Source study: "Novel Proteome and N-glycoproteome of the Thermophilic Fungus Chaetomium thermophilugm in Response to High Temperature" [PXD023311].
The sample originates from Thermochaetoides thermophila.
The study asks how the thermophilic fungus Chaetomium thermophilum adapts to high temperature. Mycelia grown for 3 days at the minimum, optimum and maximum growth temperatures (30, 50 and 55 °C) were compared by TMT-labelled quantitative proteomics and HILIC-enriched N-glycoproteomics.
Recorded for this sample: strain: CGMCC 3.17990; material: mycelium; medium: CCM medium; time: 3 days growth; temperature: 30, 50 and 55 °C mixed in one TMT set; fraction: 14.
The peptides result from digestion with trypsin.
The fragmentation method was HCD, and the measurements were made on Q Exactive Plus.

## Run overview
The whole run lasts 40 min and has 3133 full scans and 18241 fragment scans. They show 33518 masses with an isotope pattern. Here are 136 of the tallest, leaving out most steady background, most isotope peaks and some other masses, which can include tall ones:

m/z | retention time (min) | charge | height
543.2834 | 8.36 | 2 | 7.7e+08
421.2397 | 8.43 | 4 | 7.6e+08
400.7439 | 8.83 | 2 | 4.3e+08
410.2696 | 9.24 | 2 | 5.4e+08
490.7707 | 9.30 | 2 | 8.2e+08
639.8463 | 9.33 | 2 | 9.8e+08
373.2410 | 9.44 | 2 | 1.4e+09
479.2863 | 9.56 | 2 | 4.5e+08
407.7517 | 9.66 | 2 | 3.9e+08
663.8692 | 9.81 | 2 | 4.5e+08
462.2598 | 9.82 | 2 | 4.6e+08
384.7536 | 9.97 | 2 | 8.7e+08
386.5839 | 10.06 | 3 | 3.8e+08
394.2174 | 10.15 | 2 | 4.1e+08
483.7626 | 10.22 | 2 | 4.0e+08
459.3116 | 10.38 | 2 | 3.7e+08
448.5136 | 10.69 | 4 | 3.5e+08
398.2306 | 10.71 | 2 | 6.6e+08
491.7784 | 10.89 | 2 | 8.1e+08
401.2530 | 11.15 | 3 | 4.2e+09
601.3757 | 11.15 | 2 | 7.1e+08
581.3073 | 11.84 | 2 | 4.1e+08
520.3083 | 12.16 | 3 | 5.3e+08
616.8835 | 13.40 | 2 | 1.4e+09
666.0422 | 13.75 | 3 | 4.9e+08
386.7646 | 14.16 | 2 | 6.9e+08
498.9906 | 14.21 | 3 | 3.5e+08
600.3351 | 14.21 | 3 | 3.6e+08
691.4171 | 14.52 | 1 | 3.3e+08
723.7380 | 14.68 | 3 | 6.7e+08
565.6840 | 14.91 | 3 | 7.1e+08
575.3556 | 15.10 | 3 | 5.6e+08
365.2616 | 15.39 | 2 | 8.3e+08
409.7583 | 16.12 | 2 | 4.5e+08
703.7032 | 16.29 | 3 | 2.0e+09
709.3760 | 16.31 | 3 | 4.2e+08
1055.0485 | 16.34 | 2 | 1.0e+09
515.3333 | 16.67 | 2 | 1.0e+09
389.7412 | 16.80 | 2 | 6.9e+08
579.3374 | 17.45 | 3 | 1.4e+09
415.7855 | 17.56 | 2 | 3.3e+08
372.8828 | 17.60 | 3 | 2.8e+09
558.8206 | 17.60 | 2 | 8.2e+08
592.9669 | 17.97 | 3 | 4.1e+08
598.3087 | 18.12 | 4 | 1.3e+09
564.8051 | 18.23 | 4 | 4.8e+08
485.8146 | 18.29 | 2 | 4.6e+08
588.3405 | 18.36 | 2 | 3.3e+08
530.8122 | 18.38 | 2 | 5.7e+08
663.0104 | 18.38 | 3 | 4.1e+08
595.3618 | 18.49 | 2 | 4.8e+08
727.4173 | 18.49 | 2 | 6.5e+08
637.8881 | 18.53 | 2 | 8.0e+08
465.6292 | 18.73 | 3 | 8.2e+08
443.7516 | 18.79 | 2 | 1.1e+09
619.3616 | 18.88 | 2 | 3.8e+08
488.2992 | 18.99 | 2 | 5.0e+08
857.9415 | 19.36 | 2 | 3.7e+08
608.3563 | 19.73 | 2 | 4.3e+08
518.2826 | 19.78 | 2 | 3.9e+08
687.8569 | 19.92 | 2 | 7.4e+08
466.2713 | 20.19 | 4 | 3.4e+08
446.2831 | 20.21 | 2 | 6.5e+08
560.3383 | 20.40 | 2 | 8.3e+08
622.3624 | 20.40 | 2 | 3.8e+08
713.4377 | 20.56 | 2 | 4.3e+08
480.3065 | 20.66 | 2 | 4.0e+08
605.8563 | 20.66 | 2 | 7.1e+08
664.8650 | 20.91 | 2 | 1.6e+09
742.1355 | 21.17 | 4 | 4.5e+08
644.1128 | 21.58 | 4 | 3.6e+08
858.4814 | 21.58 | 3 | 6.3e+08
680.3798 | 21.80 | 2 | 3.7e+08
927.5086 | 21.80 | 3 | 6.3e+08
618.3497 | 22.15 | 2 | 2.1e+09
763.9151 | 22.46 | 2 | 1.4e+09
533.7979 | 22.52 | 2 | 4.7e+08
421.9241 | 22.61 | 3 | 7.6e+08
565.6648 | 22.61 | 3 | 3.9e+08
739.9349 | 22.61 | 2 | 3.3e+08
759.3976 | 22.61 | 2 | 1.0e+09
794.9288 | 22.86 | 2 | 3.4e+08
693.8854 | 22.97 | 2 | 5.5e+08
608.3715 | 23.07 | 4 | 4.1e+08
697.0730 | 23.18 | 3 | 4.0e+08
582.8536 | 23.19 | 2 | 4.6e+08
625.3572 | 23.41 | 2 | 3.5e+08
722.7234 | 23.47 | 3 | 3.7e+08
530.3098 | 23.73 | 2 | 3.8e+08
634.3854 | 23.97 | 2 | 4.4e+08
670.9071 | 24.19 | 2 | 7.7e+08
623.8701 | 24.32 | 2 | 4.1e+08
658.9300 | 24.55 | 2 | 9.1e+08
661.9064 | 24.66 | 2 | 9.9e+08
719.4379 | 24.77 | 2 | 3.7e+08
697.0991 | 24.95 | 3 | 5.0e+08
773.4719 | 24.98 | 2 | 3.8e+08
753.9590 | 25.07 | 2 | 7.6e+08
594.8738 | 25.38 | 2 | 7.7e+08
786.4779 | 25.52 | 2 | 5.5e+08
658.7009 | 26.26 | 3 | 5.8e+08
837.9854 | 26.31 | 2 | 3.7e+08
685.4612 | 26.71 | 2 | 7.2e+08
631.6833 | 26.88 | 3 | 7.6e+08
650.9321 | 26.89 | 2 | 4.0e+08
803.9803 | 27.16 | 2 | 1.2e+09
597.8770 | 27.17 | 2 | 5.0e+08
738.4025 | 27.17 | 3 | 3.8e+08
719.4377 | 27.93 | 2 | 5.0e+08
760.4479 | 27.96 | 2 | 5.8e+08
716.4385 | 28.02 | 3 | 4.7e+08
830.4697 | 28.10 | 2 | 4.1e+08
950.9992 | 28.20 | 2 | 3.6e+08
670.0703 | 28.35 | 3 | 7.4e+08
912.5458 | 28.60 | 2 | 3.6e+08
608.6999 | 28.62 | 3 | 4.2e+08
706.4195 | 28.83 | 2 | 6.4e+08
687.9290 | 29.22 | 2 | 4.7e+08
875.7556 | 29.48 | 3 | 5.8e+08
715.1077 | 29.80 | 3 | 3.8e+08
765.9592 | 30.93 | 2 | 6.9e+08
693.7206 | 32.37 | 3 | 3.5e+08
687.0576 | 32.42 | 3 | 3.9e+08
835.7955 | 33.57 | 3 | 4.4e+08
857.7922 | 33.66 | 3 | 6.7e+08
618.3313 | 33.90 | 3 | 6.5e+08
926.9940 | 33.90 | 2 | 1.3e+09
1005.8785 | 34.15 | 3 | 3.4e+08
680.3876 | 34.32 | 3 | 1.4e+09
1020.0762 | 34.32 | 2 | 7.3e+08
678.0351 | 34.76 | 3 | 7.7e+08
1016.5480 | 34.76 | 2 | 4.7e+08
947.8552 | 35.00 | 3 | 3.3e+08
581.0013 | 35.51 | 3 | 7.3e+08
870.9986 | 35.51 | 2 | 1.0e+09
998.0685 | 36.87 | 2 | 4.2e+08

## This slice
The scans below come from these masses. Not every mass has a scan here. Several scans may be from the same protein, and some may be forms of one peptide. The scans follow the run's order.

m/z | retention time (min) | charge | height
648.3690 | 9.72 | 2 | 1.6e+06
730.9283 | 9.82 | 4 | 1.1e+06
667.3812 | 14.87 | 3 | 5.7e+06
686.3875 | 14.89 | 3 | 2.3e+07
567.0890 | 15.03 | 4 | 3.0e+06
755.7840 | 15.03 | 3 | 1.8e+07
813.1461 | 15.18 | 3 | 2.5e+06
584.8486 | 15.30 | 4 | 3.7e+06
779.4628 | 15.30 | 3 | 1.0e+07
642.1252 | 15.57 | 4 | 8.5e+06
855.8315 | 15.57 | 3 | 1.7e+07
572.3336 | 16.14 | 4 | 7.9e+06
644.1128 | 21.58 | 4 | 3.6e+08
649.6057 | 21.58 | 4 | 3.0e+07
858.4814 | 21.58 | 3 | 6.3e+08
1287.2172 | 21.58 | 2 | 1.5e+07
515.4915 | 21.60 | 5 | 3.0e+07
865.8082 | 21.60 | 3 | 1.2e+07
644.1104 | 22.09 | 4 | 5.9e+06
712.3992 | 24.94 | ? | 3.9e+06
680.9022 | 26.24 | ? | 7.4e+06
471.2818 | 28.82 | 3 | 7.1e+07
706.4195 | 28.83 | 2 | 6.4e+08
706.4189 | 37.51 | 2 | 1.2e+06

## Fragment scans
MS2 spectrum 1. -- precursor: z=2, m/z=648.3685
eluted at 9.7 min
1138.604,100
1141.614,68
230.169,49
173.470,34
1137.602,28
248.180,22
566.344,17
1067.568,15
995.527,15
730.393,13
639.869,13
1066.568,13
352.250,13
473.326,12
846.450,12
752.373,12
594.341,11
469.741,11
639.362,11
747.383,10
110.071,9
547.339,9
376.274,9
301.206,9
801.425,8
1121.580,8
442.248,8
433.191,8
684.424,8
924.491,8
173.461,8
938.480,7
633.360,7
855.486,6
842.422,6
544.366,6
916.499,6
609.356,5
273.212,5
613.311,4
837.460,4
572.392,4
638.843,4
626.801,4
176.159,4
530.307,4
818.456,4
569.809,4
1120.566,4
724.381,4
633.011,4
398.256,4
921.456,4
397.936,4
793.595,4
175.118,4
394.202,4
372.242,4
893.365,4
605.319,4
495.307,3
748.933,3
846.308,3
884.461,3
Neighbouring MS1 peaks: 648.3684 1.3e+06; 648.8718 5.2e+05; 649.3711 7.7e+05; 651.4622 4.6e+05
Peak labels:
376.274	y1 +K(tmt)
473.326	y2 +P
544.366	y3 +A
837.460	y6 +AAE(na)
924.491	y7 +S
995.527	y8 +A
301.206	b1 +(tmt)-A
372.242	b2 +A
530.307	b4 +SA
752.373	b6 +AE(na)
273.212	a1
724.381	a6
639.362	parent-H2O++
230.169	intact tag
639.869	parent-H2O++ iso1
Candidates:
#1 (tmt)-AASAAEAPK(tmt) plus a sodium ion in place of a proton (+21.982 Da), site not determined (prob. 75%)
#2 none of these (prob. 25%)
From: Meiotic expression up-regulated protein 6 PH domain-containing protein (CTHT_0073550, G0SHV9, Chaetomium thermophilum), if the peptide is right

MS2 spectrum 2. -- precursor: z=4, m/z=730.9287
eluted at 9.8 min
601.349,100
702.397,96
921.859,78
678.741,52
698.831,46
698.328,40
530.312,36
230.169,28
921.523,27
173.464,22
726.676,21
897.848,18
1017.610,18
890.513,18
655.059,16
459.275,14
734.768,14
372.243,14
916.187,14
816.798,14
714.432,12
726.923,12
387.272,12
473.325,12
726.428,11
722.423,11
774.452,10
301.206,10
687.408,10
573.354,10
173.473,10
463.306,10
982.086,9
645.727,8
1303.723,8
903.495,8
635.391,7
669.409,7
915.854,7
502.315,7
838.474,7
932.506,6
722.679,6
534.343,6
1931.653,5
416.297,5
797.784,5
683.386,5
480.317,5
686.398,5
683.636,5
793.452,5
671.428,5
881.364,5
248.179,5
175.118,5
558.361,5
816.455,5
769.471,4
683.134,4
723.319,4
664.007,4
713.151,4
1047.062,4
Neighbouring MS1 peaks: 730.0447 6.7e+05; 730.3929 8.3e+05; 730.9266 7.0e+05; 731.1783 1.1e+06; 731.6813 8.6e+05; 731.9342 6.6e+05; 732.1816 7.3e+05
Peak labels:
473.325	y2 +PK(tmt)
480.317	y4++ +EK(tmt)
558.361	y6++ +GV
687.408	y8++ +EE
774.452	b8++
903.495	b10++ +EE
816.798	b14+++
726.428	parent-H2O++++
726.676	parent-NH3++++
230.169	intact tag
726.923	parent-NH3++++ iso1
Candidates:
#1 (tmt)-K(tmt)K(tmt)E(cam)GSASDEEGVEK(tmt)PK(tmt) (prob. 15%)
#2 (tmt)-K(tmt)K(tmt)EGSASD(cam)EEGVEK(tmt)PK(tmt) (prob. 15%)
#3 none of these (prob. 70%)
The peaks do not settle the modification site.
From: Meiotic expression up-regulated protein 6 PH domain-containing protein (CTHT_0073550, G0SHV9, Chaetomium thermophilum), if the peptide is right

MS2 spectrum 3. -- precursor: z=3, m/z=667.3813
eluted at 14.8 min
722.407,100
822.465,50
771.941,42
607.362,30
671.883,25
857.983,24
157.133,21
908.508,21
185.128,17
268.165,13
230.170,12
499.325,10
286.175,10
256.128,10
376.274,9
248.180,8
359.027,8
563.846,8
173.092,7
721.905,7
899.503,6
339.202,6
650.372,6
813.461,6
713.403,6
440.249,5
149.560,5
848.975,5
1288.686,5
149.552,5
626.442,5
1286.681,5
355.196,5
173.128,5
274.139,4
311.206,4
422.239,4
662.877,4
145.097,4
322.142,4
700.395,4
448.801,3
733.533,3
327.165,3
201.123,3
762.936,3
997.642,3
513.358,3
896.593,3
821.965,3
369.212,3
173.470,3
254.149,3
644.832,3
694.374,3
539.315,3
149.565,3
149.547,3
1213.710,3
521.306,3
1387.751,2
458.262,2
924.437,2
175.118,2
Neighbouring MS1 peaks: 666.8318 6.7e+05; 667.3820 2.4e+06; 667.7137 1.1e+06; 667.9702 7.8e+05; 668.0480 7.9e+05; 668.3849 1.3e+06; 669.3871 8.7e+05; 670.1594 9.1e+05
Peak labels:
376.274	y1 +K(tmt)
733.533	y2 +K(tmt)
896.593	y3 +Y
448.801	y3++
997.642	y4 +T
499.325	y4++
563.846	y5++ +E
1213.710	y6 +S
607.362	y6++
671.883	y7++ +E
722.407	y8++ +T
771.941	y9++ +V
822.465	y10++ +T
857.983	y11++ +A
908.508	y12++ +T
185.128	b2 +AL
286.175	b3 +T
458.262	b5 +AT
662.877	y7-H2O++
713.403	y8-H2O++
762.936	y9-H2O++
813.461	y10-H2O++
848.975	y11-H2O++
899.503	y12-H2O++
268.165	b3-H2O
339.202	b4-H2O
440.249	b5-H2O
539.315	b6-H2O
157.133	a2
145.097	TA-CO internal
173.092	TA internal
173.128	TV-CO internal
201.123	TV internal
256.128	TAT-H2O internal
274.139	TAT internal
230.170	intact tag
Candidates:
#1 ALTATVTESETYK(tmt)K(tmt) (prob. 99%)
From: Meiotic expression up-regulated protein 6 PH domain-containing protein (CTHT_0073550, G0SHV9, Chaetomium thermophilum)

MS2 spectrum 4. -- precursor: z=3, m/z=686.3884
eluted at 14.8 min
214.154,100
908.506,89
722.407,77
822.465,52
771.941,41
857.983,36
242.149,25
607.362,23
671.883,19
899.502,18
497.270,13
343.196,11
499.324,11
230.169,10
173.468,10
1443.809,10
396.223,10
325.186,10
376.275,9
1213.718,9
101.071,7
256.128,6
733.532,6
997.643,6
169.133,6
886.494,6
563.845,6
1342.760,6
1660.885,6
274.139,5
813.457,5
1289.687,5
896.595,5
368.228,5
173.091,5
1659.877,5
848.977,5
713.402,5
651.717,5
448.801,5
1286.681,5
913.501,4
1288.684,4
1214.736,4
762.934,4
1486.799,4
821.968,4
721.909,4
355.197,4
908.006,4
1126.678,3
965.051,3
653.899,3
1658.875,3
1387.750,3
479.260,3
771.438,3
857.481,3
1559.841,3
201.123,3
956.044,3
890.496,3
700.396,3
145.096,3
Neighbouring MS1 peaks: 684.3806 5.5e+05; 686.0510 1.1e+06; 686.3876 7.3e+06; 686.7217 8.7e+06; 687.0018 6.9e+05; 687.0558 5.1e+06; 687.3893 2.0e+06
Peak labels: no ion series assigned
Candidates: no confident match

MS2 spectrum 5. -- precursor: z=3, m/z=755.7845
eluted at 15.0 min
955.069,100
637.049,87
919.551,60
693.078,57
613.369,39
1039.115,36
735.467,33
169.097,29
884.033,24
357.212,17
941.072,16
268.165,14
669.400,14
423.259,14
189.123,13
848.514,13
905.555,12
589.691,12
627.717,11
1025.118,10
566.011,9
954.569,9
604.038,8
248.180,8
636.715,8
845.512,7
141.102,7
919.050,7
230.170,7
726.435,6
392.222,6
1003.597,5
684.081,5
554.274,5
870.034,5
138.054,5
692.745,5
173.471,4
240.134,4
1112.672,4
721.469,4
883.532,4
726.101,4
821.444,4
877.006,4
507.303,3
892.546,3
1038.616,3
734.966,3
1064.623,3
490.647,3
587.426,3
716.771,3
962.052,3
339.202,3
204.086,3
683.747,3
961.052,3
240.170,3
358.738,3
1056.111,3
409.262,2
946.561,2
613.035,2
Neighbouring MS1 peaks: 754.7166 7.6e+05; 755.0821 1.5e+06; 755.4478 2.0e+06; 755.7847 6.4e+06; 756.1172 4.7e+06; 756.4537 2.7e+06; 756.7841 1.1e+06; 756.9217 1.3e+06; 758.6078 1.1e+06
Peak labels:
189.123	y2 +VA
357.212	y4 +PA
587.426	b1 +(tmt)-K(tmt)
358.738	b2++ +E
845.512	b3 +E
423.259	b3++
507.303	b5++ +PA
1112.672	b6 +V
735.467	b7++ +K(tmt)
848.514	b9++ +PE
884.033	b10++ +A
919.551	b11++ +A
955.069	b12++ +A
1003.597	b13++ +P
1039.115	b14++ +A
339.202	y4-H2O
946.561	b12-NH3++
141.102	PA-CO internal
169.097	PA internal
240.134	AAP internal
268.165	PAV internal
230.170	intact tag
Candidates:
#1 (tmt)-K(tmt)EEPAVK(tmt)PEAAAPAVA (prob. 99%)
From: Meiotic expression up-regulated protein 6 PH domain-containing protein (CTHT_0073550, G0SHV9, Chaetomium thermophilum)

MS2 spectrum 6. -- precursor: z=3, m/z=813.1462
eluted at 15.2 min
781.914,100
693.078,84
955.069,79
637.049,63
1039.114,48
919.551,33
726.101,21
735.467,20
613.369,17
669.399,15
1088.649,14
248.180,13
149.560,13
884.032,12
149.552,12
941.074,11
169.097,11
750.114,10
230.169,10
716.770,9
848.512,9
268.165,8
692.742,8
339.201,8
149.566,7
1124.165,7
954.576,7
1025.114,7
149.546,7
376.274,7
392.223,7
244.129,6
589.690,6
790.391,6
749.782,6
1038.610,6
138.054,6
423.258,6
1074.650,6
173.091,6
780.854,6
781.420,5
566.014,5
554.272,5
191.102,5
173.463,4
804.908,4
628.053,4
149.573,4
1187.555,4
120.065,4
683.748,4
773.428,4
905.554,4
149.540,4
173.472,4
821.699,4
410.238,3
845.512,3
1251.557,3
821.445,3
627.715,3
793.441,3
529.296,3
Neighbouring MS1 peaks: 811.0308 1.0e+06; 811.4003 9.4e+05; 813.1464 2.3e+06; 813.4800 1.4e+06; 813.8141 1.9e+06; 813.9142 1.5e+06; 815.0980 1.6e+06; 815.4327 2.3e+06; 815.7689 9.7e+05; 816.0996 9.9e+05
Relative to scan 5, this peptide measures about 172.09 Da heavier. The peaks in common include that scan's b3, b3++, b7++, b9++, b10++, b11++, b12++ and b14++. Shifted by that mass: that scan's y4 to 529.296 (y6 here).
Peak labels:
120.065	y1 +T
191.102	y2 +A
529.296	y6
845.512	b3 +(tmt)-K(tmt)EE
423.258	b3++
735.467	b7++
848.512	b9++ +PE
884.032	b10++ +A
919.551	b11++ +A
955.069	b12++ +A
1039.114	b14++ +PA
1088.649	b15++ +V
1124.165	b16++ +A
173.091	y2-H2O
244.129	y3-H2O
268.165	PAV internal
339.201	APAV internal
410.238	PAVAA internal
230.169	intact tag
Candidates:
#1 (tmt)-K(tmt)EEPAVK(tmt)PEAAAPAVAAT (prob. 99%)
From: Meiotic expression up-regulated protein 6 PH domain-containing protein (CTHT_0073550, G0SHV9, Chaetomium thermophilum)

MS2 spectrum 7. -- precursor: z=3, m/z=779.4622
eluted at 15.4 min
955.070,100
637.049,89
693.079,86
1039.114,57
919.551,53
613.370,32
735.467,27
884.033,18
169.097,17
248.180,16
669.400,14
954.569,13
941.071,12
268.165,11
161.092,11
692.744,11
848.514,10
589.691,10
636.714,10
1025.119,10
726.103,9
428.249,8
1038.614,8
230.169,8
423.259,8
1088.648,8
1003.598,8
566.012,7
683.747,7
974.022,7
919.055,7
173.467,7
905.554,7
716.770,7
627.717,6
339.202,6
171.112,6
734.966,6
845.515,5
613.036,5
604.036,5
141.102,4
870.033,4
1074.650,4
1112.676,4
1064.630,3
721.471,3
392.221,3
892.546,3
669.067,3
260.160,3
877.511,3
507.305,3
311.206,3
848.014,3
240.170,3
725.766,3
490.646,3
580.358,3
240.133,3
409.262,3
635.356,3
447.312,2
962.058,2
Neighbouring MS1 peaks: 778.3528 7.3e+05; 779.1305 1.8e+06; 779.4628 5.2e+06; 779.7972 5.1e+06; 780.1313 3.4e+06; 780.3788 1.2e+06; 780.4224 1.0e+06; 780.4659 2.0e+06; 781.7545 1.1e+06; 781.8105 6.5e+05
Compared with scan 5, the neutral mass is about 71.03 Da heavier. Recurring here: scan 5's b6, b7++, b9++, b10++, b11++, b12++, b13++ and b14++. Shifted by that mass: scan 5's y2 to 260.160 (y3 here), y4 to 428.249 (y5 here).
Peak labels:
161.092	y2 +AA
260.160	y3 +V
428.249	y5 +PA
845.515	b3 +(tmt)-K(tmt)EE
423.259	b3++
507.305	b5++ +PA
1112.676	b6 +V
735.467	b7++ +K(tmt)
848.514	b9++ +PE
884.033	b10++ +A
919.551	b11++ +A
955.070	b12++ +A
1003.598	b13++ +P
1039.114	b14++ +A
1088.648	b15++ +V
240.133	AAP internal
268.165	PAV internal
339.202	APAV internal
230.169	intact tag
Candidates:
#1 (tmt)-K(tmt)EEPAVK(tmt)PEAAAPAVAA (prob. 99%)
From: Meiotic expression up-regulated protein 6 PH domain-containing protein (CTHT_0073550, G0SHV9, Chaetomium thermophilum)

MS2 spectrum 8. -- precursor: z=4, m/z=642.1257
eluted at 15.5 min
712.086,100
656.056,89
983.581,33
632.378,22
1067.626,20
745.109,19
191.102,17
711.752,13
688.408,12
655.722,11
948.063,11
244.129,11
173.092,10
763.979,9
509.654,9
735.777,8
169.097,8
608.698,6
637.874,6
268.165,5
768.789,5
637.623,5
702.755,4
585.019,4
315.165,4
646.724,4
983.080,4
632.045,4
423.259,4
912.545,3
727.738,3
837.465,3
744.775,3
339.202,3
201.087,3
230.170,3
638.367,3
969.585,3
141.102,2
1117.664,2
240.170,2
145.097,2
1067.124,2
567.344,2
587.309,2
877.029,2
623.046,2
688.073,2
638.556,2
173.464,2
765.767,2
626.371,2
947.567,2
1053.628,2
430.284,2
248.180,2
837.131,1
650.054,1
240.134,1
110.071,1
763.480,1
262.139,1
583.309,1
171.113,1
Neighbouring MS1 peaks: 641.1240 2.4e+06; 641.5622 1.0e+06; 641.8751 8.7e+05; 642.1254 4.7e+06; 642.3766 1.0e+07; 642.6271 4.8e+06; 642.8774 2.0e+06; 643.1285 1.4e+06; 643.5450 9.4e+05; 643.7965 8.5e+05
Peak labels: no ion series assigned
Candidates: unassigned

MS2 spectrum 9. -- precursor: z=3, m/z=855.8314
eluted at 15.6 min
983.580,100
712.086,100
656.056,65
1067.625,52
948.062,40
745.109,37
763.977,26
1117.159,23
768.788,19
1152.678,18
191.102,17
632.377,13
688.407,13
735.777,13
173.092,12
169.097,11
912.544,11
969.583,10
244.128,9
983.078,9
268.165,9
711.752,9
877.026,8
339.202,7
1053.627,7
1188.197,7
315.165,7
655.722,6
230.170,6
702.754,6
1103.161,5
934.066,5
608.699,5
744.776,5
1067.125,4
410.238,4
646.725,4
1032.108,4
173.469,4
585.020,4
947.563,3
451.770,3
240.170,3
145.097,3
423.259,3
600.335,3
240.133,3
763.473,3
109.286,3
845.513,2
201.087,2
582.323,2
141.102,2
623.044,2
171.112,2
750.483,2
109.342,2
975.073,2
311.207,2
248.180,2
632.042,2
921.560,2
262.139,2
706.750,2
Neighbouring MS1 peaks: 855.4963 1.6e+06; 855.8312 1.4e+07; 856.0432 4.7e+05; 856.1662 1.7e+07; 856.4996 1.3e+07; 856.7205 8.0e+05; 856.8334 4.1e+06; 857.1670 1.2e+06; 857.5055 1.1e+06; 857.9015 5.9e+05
Peak labels:
191.102	y2 +TA
262.139	y3 +A
600.335	y7
451.770	b3++ +(tmt)-K(tmt)E(cam)E
763.977	b7++
877.026	b9++ +PE
912.544	b10++ +A
948.062	b11++ +A
983.580	b12++ +A
1032.108	b13++ +P
1067.625	b14++ +A
1117.159	b15++ +V
1152.678	b16++ +A
1188.197	b17++ +A
173.092	y2-H2O
244.128	y3-H2O
315.165	y4-H2O
582.323	y7-H2O
975.073	b12-NH3++
141.102	PA-CO internal
169.097	PA internal
171.112	AV internal
201.087	EA internal
240.133	AAP internal
268.165	PAV internal
339.202	APAV internal
410.238	PAVAA internal
230.170	intact tag
Candidates:
#1 (tmt)-K(tmt)E(cam)EPAVK(tmt)PEAAAPAVAATA (prob. 25%)
#2 (tmt)-K(tmt)EE(cam)PAVK(tmt)PEAAAPAVAATA (prob. 25%)
#3 (tmt)-K(tmt)EEPAVK(tmt)PE(cam)AAAPAVAATA (prob. 10%)
#4 none of these (prob. 40%)
The peaks do not settle the modification site.
From: Meiotic expression up-regulated protein 6 PH domain-containing protein (CTHT_0073550, G0SHV9, Chaetomium thermophilum), if the peptide is right

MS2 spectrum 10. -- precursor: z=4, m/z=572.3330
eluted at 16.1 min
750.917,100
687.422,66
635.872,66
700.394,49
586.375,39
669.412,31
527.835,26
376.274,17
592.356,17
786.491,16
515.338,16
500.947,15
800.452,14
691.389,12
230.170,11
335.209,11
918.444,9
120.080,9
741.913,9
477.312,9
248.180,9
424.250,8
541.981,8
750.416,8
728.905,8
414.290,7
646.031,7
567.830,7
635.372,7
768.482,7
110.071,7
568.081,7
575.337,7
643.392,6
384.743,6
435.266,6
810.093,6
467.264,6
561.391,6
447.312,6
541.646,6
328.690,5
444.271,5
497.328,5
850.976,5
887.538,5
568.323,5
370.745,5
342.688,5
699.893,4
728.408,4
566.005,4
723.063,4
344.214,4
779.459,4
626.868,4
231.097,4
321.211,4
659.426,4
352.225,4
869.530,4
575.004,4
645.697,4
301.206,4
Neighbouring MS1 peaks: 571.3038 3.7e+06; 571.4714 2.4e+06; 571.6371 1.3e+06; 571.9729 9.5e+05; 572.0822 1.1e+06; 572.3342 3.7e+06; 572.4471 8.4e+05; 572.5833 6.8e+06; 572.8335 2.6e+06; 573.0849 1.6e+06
Peak labels: no ion series assigned
Candidates: no peptide assigned

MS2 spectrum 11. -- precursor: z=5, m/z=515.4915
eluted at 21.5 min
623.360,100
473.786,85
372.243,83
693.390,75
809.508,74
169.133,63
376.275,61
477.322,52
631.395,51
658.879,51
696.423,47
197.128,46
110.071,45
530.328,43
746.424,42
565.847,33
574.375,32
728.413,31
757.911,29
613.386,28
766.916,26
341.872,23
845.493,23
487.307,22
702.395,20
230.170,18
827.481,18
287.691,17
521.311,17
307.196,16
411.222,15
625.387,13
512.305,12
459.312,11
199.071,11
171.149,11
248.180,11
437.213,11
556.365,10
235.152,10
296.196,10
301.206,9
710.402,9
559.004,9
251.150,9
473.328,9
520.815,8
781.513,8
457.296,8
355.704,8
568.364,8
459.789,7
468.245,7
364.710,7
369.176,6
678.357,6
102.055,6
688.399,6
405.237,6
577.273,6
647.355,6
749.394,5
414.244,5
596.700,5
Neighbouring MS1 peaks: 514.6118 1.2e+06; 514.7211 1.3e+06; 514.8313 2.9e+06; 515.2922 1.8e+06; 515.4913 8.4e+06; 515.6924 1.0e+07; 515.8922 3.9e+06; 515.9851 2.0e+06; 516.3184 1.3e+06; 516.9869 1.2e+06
Peak labels:
376.275	y1 +K(tmt)
477.322	y2 +T
574.375	y3 +P
287.691	y3++
631.395	y4 +G
746.424	y5 +D
845.493	y6 +V
521.311	y8++ +PV
301.206	b1 +(tmt)-A
372.243	b2 +A
568.364	b4 +PV
625.387	b5 +G
696.423	b6 +A
809.508	b7 +I
473.786	b8++ +H
530.328	b9++ +L
565.847	b10++ +A
623.360	b11++ +D
658.879	b12++ +A
702.395	b13++ +S
766.916	b14++ +E
459.312	y2-H2O
556.365	y3-H2O
613.386	y4-H2O
307.196	y4-H2O++
728.413	y5-H2O
364.710	y5-H2O++
827.481	y6-H2O
414.244	y6-H2O++
512.305	y8-H2O++
693.390	b13-H2O++
781.513	a7
169.133	PV-CO internal
197.128	PV internal
251.150	IH internal
296.196	PVV internal
369.176	VDGP internal
411.222	PVVD internal
437.213	HLAD internal
468.245	PVVDG internal
102.055	E immonium
110.071	H immonium
230.170	intact tag
Candidates:
#1 (tmt)-AAPVGAIHLADASEPVVDGPTK(tmt) (prob. 99%)
From: Meiotic expression up-regulated protein 6 PH domain-containing protein (CTHT_0073550, G0SHV9, Chaetomium thermophilum)

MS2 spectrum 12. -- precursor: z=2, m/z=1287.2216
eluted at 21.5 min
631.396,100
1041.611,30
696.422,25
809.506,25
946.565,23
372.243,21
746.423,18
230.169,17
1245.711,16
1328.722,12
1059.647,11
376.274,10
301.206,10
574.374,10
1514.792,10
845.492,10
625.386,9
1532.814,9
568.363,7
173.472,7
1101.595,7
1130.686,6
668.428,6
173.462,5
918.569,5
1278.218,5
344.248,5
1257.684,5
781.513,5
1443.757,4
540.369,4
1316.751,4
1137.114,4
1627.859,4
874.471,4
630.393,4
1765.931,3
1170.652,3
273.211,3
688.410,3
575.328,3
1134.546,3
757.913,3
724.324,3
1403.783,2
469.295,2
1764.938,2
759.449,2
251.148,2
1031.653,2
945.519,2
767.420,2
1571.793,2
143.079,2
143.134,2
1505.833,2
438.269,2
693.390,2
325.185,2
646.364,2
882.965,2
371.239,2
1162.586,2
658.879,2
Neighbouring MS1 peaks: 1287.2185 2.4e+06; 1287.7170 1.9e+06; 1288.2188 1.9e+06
Same neutral mass as scan 11, in a different charge state and at about the same time. Recurring here: that scan's b6, b7, b12++, y1, y3, y4, y5 and y6.
Peak labels:
376.274	y1 +K(tmt)
574.374	y3 +PT
631.396	y4 +G
746.423	y5 +D
845.492	y6 +V
1041.611	y8 +PV
1170.652	y9 +E
1257.684	y10 +S
1328.722	y11 +A
1443.757	y12 +D
1514.792	y13 +A
1627.859	y14 +L
1764.938	y15 +H
882.965	y15++
1101.595	y20++
1137.114	y21++ +A
301.206	b1 +(tmt)-A
372.243	b2 +A
469.295	b3 +P
568.363	b4 +V
625.386	b5 +G
696.422	b6 +A
809.506	b7 +I
946.565	b8 +H
1059.647	b9 +L
1130.686	b10 +A
1245.711	b11 +D
1316.751	b12 +A
658.879	b12++
1403.783	b13 +S
1532.814	b14 +E
693.390	b13-H2O++
273.211	a1
344.248	a2
540.369	a4
668.428	a6
781.513	a7
918.569	a8
1031.653	a9
1278.218	parent-H2O++
251.148	IH internal
325.185	APVG internal
438.269	PVGAI internal
575.328	PVGAIH internal
230.169	intact tag
1765.931	y15 iso1
Candidates:
#1 (tmt)-AAPVGAIHLADASEPVVDGPTK(tmt) (prob. 99%)
From: Meiotic expression up-regulated protein 6 PH domain-containing protein (CTHT_0073550, G0SHV9, Chaetomium thermophilum)

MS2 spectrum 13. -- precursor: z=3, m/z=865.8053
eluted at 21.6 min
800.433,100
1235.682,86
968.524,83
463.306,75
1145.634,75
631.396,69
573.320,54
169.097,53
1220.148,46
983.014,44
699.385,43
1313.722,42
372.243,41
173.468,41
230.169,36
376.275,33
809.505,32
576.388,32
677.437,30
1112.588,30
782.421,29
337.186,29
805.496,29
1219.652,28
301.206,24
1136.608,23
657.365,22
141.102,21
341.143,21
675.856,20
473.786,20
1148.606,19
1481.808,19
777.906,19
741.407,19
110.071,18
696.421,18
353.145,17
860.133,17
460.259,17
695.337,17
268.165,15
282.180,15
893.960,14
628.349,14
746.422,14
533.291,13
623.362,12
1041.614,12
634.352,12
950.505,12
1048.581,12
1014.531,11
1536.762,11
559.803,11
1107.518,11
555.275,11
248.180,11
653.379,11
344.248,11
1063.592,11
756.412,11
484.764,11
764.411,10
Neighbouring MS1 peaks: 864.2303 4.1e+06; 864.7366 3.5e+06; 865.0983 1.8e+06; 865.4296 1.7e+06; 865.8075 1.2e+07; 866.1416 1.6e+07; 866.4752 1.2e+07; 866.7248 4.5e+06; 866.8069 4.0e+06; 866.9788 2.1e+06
Relative to scan 12, the neutral mass is about 21.97 Da heavier. Recurring here: scan 12's b1, b2, b6, b7, y1, y4, y5 and y8. Moved by the same mass, divided by the ion's charge: that scan's y13 to 1536.762, y15++ to 893.960, y20++ to 1112.588.
Peak labels:
376.275	y1 +K(tmt)
631.396	y4 +GPT
746.422	y5 +D
1041.614	y8 +PVV
675.856	y11++ +ASE(na)
1536.762	y13 +AD
893.960	y15++ +HL
950.505	y16++ +I
1014.531	y18++ +GA
1112.588	y20++ +PV
301.206	b1 +(tmt)-A
372.243	b2 +A
696.421	b6
809.505	b7 +I
473.786	b8++ +H
623.362	b11++ +LAD
777.906	b14++ +ASE(na)
983.014	b18++
344.248	a2
860.133	parent-NH3+++
268.165	APV internal
110.071	H immonium
230.169	intact tag
Candidates:
#1 (tmt)-AAPVGAIHLADASEPVVDGPTK(tmt) and a sodium ion in place of a proton (+21.982 Da), position not fixed by the fragments (prob. 90%)
From: Meiotic expression up-regulated protein 6 PH domain-containing protein (CTHT_0073550, G0SHV9, Chaetomium thermophilum)

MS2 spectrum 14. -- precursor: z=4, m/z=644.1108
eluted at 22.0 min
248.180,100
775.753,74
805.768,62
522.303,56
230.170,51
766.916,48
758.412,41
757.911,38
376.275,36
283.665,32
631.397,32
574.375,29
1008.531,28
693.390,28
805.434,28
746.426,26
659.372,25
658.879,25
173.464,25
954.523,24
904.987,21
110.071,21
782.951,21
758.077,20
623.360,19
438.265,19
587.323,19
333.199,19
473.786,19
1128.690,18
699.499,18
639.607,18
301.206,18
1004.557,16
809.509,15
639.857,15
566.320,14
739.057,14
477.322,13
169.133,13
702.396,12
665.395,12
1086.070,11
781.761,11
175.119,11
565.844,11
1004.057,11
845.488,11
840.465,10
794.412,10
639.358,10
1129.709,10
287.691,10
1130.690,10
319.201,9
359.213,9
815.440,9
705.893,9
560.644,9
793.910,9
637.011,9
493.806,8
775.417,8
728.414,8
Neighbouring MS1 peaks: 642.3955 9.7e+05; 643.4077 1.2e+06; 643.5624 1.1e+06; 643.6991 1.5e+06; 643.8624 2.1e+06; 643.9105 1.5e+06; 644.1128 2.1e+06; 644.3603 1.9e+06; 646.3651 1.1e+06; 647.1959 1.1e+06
Same neutral mass as scan 11, at another charge. The peaks in common include scan 11's b14++, y1, y2, y3, y3++, y4, y5 and y6.
Peak labels:
376.275	y1 +K(tmt)
477.322	y2 +T
574.375	y3 +P
287.691	y3++
631.397	y4 +G
746.426	y5 +D
845.488	y6 +V
758.412	y21+++
301.206	b1 +(tmt)-A
809.509	b7
473.786	b8++ +H
1130.690	b10 +LA
565.844	b10++
623.360	b11++ +D
658.879	b12++ +A
702.396	b13++ +S
766.916	b14++ +E
815.440	b15++ +P
728.414	y5-H2O
805.434	y14-H2O++
693.390	b13-H2O++
639.607	parent-H2O++++
639.857	parent-NH3++++
110.071	H immonium
230.170	intact tag
Candidates:
#1 (tmt)-AAPVGAIHLADASEPVVDGPTK(tmt) (prob. 99%)
From: Meiotic expression up-regulated protein 6 PH domain-containing protein (CTHT_0073550, G0SHV9, Chaetomium thermophilum)

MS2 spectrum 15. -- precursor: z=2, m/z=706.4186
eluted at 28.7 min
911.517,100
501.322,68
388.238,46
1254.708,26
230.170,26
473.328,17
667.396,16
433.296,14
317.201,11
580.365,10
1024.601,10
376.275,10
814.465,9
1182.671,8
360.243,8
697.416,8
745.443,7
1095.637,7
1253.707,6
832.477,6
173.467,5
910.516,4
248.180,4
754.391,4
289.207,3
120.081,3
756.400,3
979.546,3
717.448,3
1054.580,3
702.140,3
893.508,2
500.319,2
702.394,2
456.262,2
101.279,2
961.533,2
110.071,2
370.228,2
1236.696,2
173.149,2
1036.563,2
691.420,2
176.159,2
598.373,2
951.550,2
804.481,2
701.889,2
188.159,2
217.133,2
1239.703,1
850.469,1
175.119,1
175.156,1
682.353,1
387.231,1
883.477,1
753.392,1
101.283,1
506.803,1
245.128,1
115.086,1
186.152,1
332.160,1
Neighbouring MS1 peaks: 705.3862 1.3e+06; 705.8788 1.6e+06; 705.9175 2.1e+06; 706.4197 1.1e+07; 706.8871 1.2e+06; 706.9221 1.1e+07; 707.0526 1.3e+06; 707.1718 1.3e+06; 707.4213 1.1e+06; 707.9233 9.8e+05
Peak labels:
376.275	y1 +K(tmt)
433.296	y2 +G
580.365	y3 +F
667.396	y4 +S
814.465	y5 +F
911.517	y6 +P
456.262	y6++
1024.601	y7 +L
1095.637	y8 +A
317.201	b1 +(tmt)-S
388.238	b2 +A
501.322	b3 +L
598.373	b4 +P
745.443	b5 +F
832.477	b6 +S
979.546	b7 +F
1036.563	b8 +G
893.508	y6-H2O
370.228	b2-H2O
961.533	b7-H2O
289.207	a1
360.243	a2
473.328	a3
717.448	a5
804.481	a6
951.550	a7
697.416	parent-H2O++
217.133	PF-CO internal
245.128	PF internal
332.160	PFS internal
120.081	F immonium
230.170	intact tag
Candidates:
#1 (tmt)-SALPFSFGK(tmt) (prob. 99%)
From: Meiotic expression up-regulated protein 6 PH domain-containing protein (CTHT_0073550, G0SHV9, Chaetomium thermophilum)

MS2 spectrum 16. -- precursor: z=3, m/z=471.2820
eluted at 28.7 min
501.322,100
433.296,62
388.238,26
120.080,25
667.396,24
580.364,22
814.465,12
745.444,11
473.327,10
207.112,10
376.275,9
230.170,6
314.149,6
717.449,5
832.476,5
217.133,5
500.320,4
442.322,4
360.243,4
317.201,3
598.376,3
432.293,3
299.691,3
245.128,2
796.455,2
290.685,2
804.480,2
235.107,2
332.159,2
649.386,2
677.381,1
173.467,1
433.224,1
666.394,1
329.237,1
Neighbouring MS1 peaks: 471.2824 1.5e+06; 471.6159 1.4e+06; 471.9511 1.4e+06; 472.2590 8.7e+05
The same neutral mass as scan 15, at another charge and at about the same time. The peaks in common include scan 15's b4, b5, b6, y1, y2, y3, y4 and y5.
Peak labels:
376.275	y1 +K(tmt)
433.296	y2 +G
580.364	y3 +F
290.685	y3++
667.396	y4 +S
814.465	y5 +F
317.201	b1 +(tmt)-S
388.238	b2 +A
501.322	b3 +L
598.376	b4 +P
745.444	b5 +F
832.476	b6 +S
649.386	y4-H2O
796.455	y5-H2O
360.243	a2
473.327	a3
717.449	a5
804.480	a6
207.112	FS-CO internal
217.133	PF-CO internal
235.107	FS internal
245.128	PF internal
314.149	PFS-H2O internal
332.159	PFS internal
120.080	F immonium
230.170	intact tag
Candidates:
#1 (tmt)-SALPFSFGK(tmt) (prob. 99%)
From: Meiotic expression up-regulated protein 6 PH domain-containing protein (CTHT_0073550, G0SHV9, Chaetomium thermophilum)

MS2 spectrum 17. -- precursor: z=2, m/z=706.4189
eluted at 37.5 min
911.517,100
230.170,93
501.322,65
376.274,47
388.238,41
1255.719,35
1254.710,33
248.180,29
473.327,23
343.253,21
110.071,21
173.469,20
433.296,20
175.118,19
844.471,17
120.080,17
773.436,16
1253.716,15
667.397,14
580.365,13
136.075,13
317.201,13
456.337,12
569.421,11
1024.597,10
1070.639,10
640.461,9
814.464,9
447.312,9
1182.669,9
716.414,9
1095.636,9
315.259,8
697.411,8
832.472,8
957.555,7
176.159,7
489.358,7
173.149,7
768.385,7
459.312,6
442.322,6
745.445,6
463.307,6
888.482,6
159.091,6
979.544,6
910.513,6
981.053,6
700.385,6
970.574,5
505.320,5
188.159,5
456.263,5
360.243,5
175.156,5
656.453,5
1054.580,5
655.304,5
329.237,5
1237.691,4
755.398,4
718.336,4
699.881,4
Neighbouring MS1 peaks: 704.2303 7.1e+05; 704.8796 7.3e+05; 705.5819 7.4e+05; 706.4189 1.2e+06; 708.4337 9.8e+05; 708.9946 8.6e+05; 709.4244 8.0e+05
The same precursor as scan 15, but 9 min later. Shared peaks include that scan's y2, y3, y4, y5, y6, y6++, y7 and y8.
Peak labels:
376.274	y1 +K(tmt)
433.296	y2 +G
580.365	y3 +F
667.397	y4 +S
814.464	y5 +F
911.517	y6 +P
456.263	y6++
1024.597	y7 +L
1095.636	y8 +A
317.201	b1 +(tmt)-S
388.238	b2 +A
501.322	b3 +L
745.445	b5 +PF
832.472	b6 +S
979.544	b7 +F
360.243	a2
473.327	a3
697.411	parent-H2O++
120.080	F immonium
230.170	intact tag
Candidates:
#1 (tmt)-SALPFSFGK(tmt) (prob. 99%)
From: Meiotic expression up-regulated protein 6 PH domain-containing protein (CTHT_0073550, G0SHV9, Chaetomium thermophilum)

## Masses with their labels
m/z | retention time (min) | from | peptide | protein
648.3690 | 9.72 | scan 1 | (tmt)-AASAAEAPK(tmt), carrying a sodium ion in place of a proton (+21.982 Da) at an undetermined site (uncertain) | Meiotic expression up-regulated protein 6 PH domain-containing protein (G0SHV9), if the peptide is right
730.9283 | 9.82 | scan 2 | (tmt)-K(tmt)K(tmt)E(cam)GSASDEEGVEK(tmt)PK(tmt) (only a guess) | Meiotic expression up-regulated protein 6 PH domain-containing protein (G0SHV9), if the peptide is right
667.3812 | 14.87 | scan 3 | ALTATVTESETYK(tmt)K(tmt) | Meiotic expression up-regulated protein 6 PH domain-containing protein (G0SHV9)
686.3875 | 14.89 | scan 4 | not assigned | -
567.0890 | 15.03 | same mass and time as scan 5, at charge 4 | (tmt)-K(tmt)EEPAVK(tmt)PEAAAPAVA | Meiotic expression up-regulated protein 6 PH domain-containing protein (G0SHV9)
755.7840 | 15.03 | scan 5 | (tmt)-K(tmt)EEPAVK(tmt)PEAAAPAVA | Meiotic expression up-regulated protein 6 PH domain-containing protein (G0SHV9)
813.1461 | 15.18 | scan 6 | (tmt)-K(tmt)EEPAVK(tmt)PEAAAPAVAAT | Meiotic expression up-regulated protein 6 PH domain-containing protein (G0SHV9)
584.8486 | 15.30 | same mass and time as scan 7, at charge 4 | (tmt)-K(tmt)EEPAVK(tmt)PEAAAPAVAA | Meiotic expression up-regulated protein 6 PH domain-containing protein (G0SHV9)
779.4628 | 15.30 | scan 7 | (tmt)-K(tmt)EEPAVK(tmt)PEAAAPAVAA | Meiotic expression up-regulated protein 6 PH domain-containing protein (G0SHV9)
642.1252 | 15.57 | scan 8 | not assigned | -
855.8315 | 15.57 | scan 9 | (tmt)-K(tmt)E(cam)EPAVK(tmt)PEAAAPAVAATA (only a guess) | Meiotic expression up-regulated protein 6 PH domain-containing protein (G0SHV9), if the peptide is right
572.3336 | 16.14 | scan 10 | not assigned | -
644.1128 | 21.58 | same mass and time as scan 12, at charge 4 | (tmt)-AAPVGAIHLADASEPVVDGPTK(tmt) | Meiotic expression up-regulated protein 6 PH domain-containing protein (G0SHV9)
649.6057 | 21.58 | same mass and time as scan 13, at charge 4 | (tmt)-AAPVGAIHLADASEPVVDGPTK(tmt), carrying a sodium ion in place of a proton (+21.982 Da) at an undetermined site | Meiotic expression up-regulated protein 6 PH domain-containing protein (G0SHV9)
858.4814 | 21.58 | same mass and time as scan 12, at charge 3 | (tmt)-AAPVGAIHLADASEPVVDGPTK(tmt) | Meiotic expression up-regulated protein 6 PH domain-containing protein (G0SHV9)
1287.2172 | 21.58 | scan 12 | (tmt)-AAPVGAIHLADASEPVVDGPTK(tmt) | Meiotic expression up-regulated protein 6 PH domain-containing protein (G0SHV9)
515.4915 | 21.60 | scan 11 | (tmt)-AAPVGAIHLADASEPVVDGPTK(tmt) | Meiotic expression up-regulated protein 6 PH domain-containing protein (G0SHV9)
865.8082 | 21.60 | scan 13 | (tmt)-AAPVGAIHLADASEPVVDGPTK(tmt) with a sodium ion in place of a proton (+21.982 Da) (unlocalised) | Meiotic expression up-regulated protein 6 PH domain-containing protein (G0SHV9)
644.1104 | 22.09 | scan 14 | (tmt)-AAPVGAIHLADASEPVVDGPTK(tmt) | Meiotic expression up-regulated protein 6 PH domain-containing protein (G0SHV9)
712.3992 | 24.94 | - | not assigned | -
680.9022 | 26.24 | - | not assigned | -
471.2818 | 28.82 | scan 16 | (tmt)-SALPFSFGK(tmt) | Meiotic expression up-regulated protein 6 PH domain-containing protein (G0SHV9)
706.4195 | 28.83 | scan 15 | (tmt)-SALPFSFGK(tmt) | Meiotic expression up-regulated protein 6 PH domain-containing protein (G0SHV9)
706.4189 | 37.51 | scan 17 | (tmt)-SALPFSFGK(tmt) | Meiotic expression up-regulated protein 6 PH domain-containing protein (G0SHV9)

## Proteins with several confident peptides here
- Scans 3, 5, 6, 7, 11, 12, 13, 14, 15, 16 and 17: 6 peptides of Meiotic expression up-regulated protein 6 PH domain-containing protein (CTHT_0073550, G0SHV9, Chaetomium thermophilum). These scans cover residues 146-167, 203-216, 467-475 and 560-577 of its 578 residues. Scans 1, 2 and 9 may belong here too.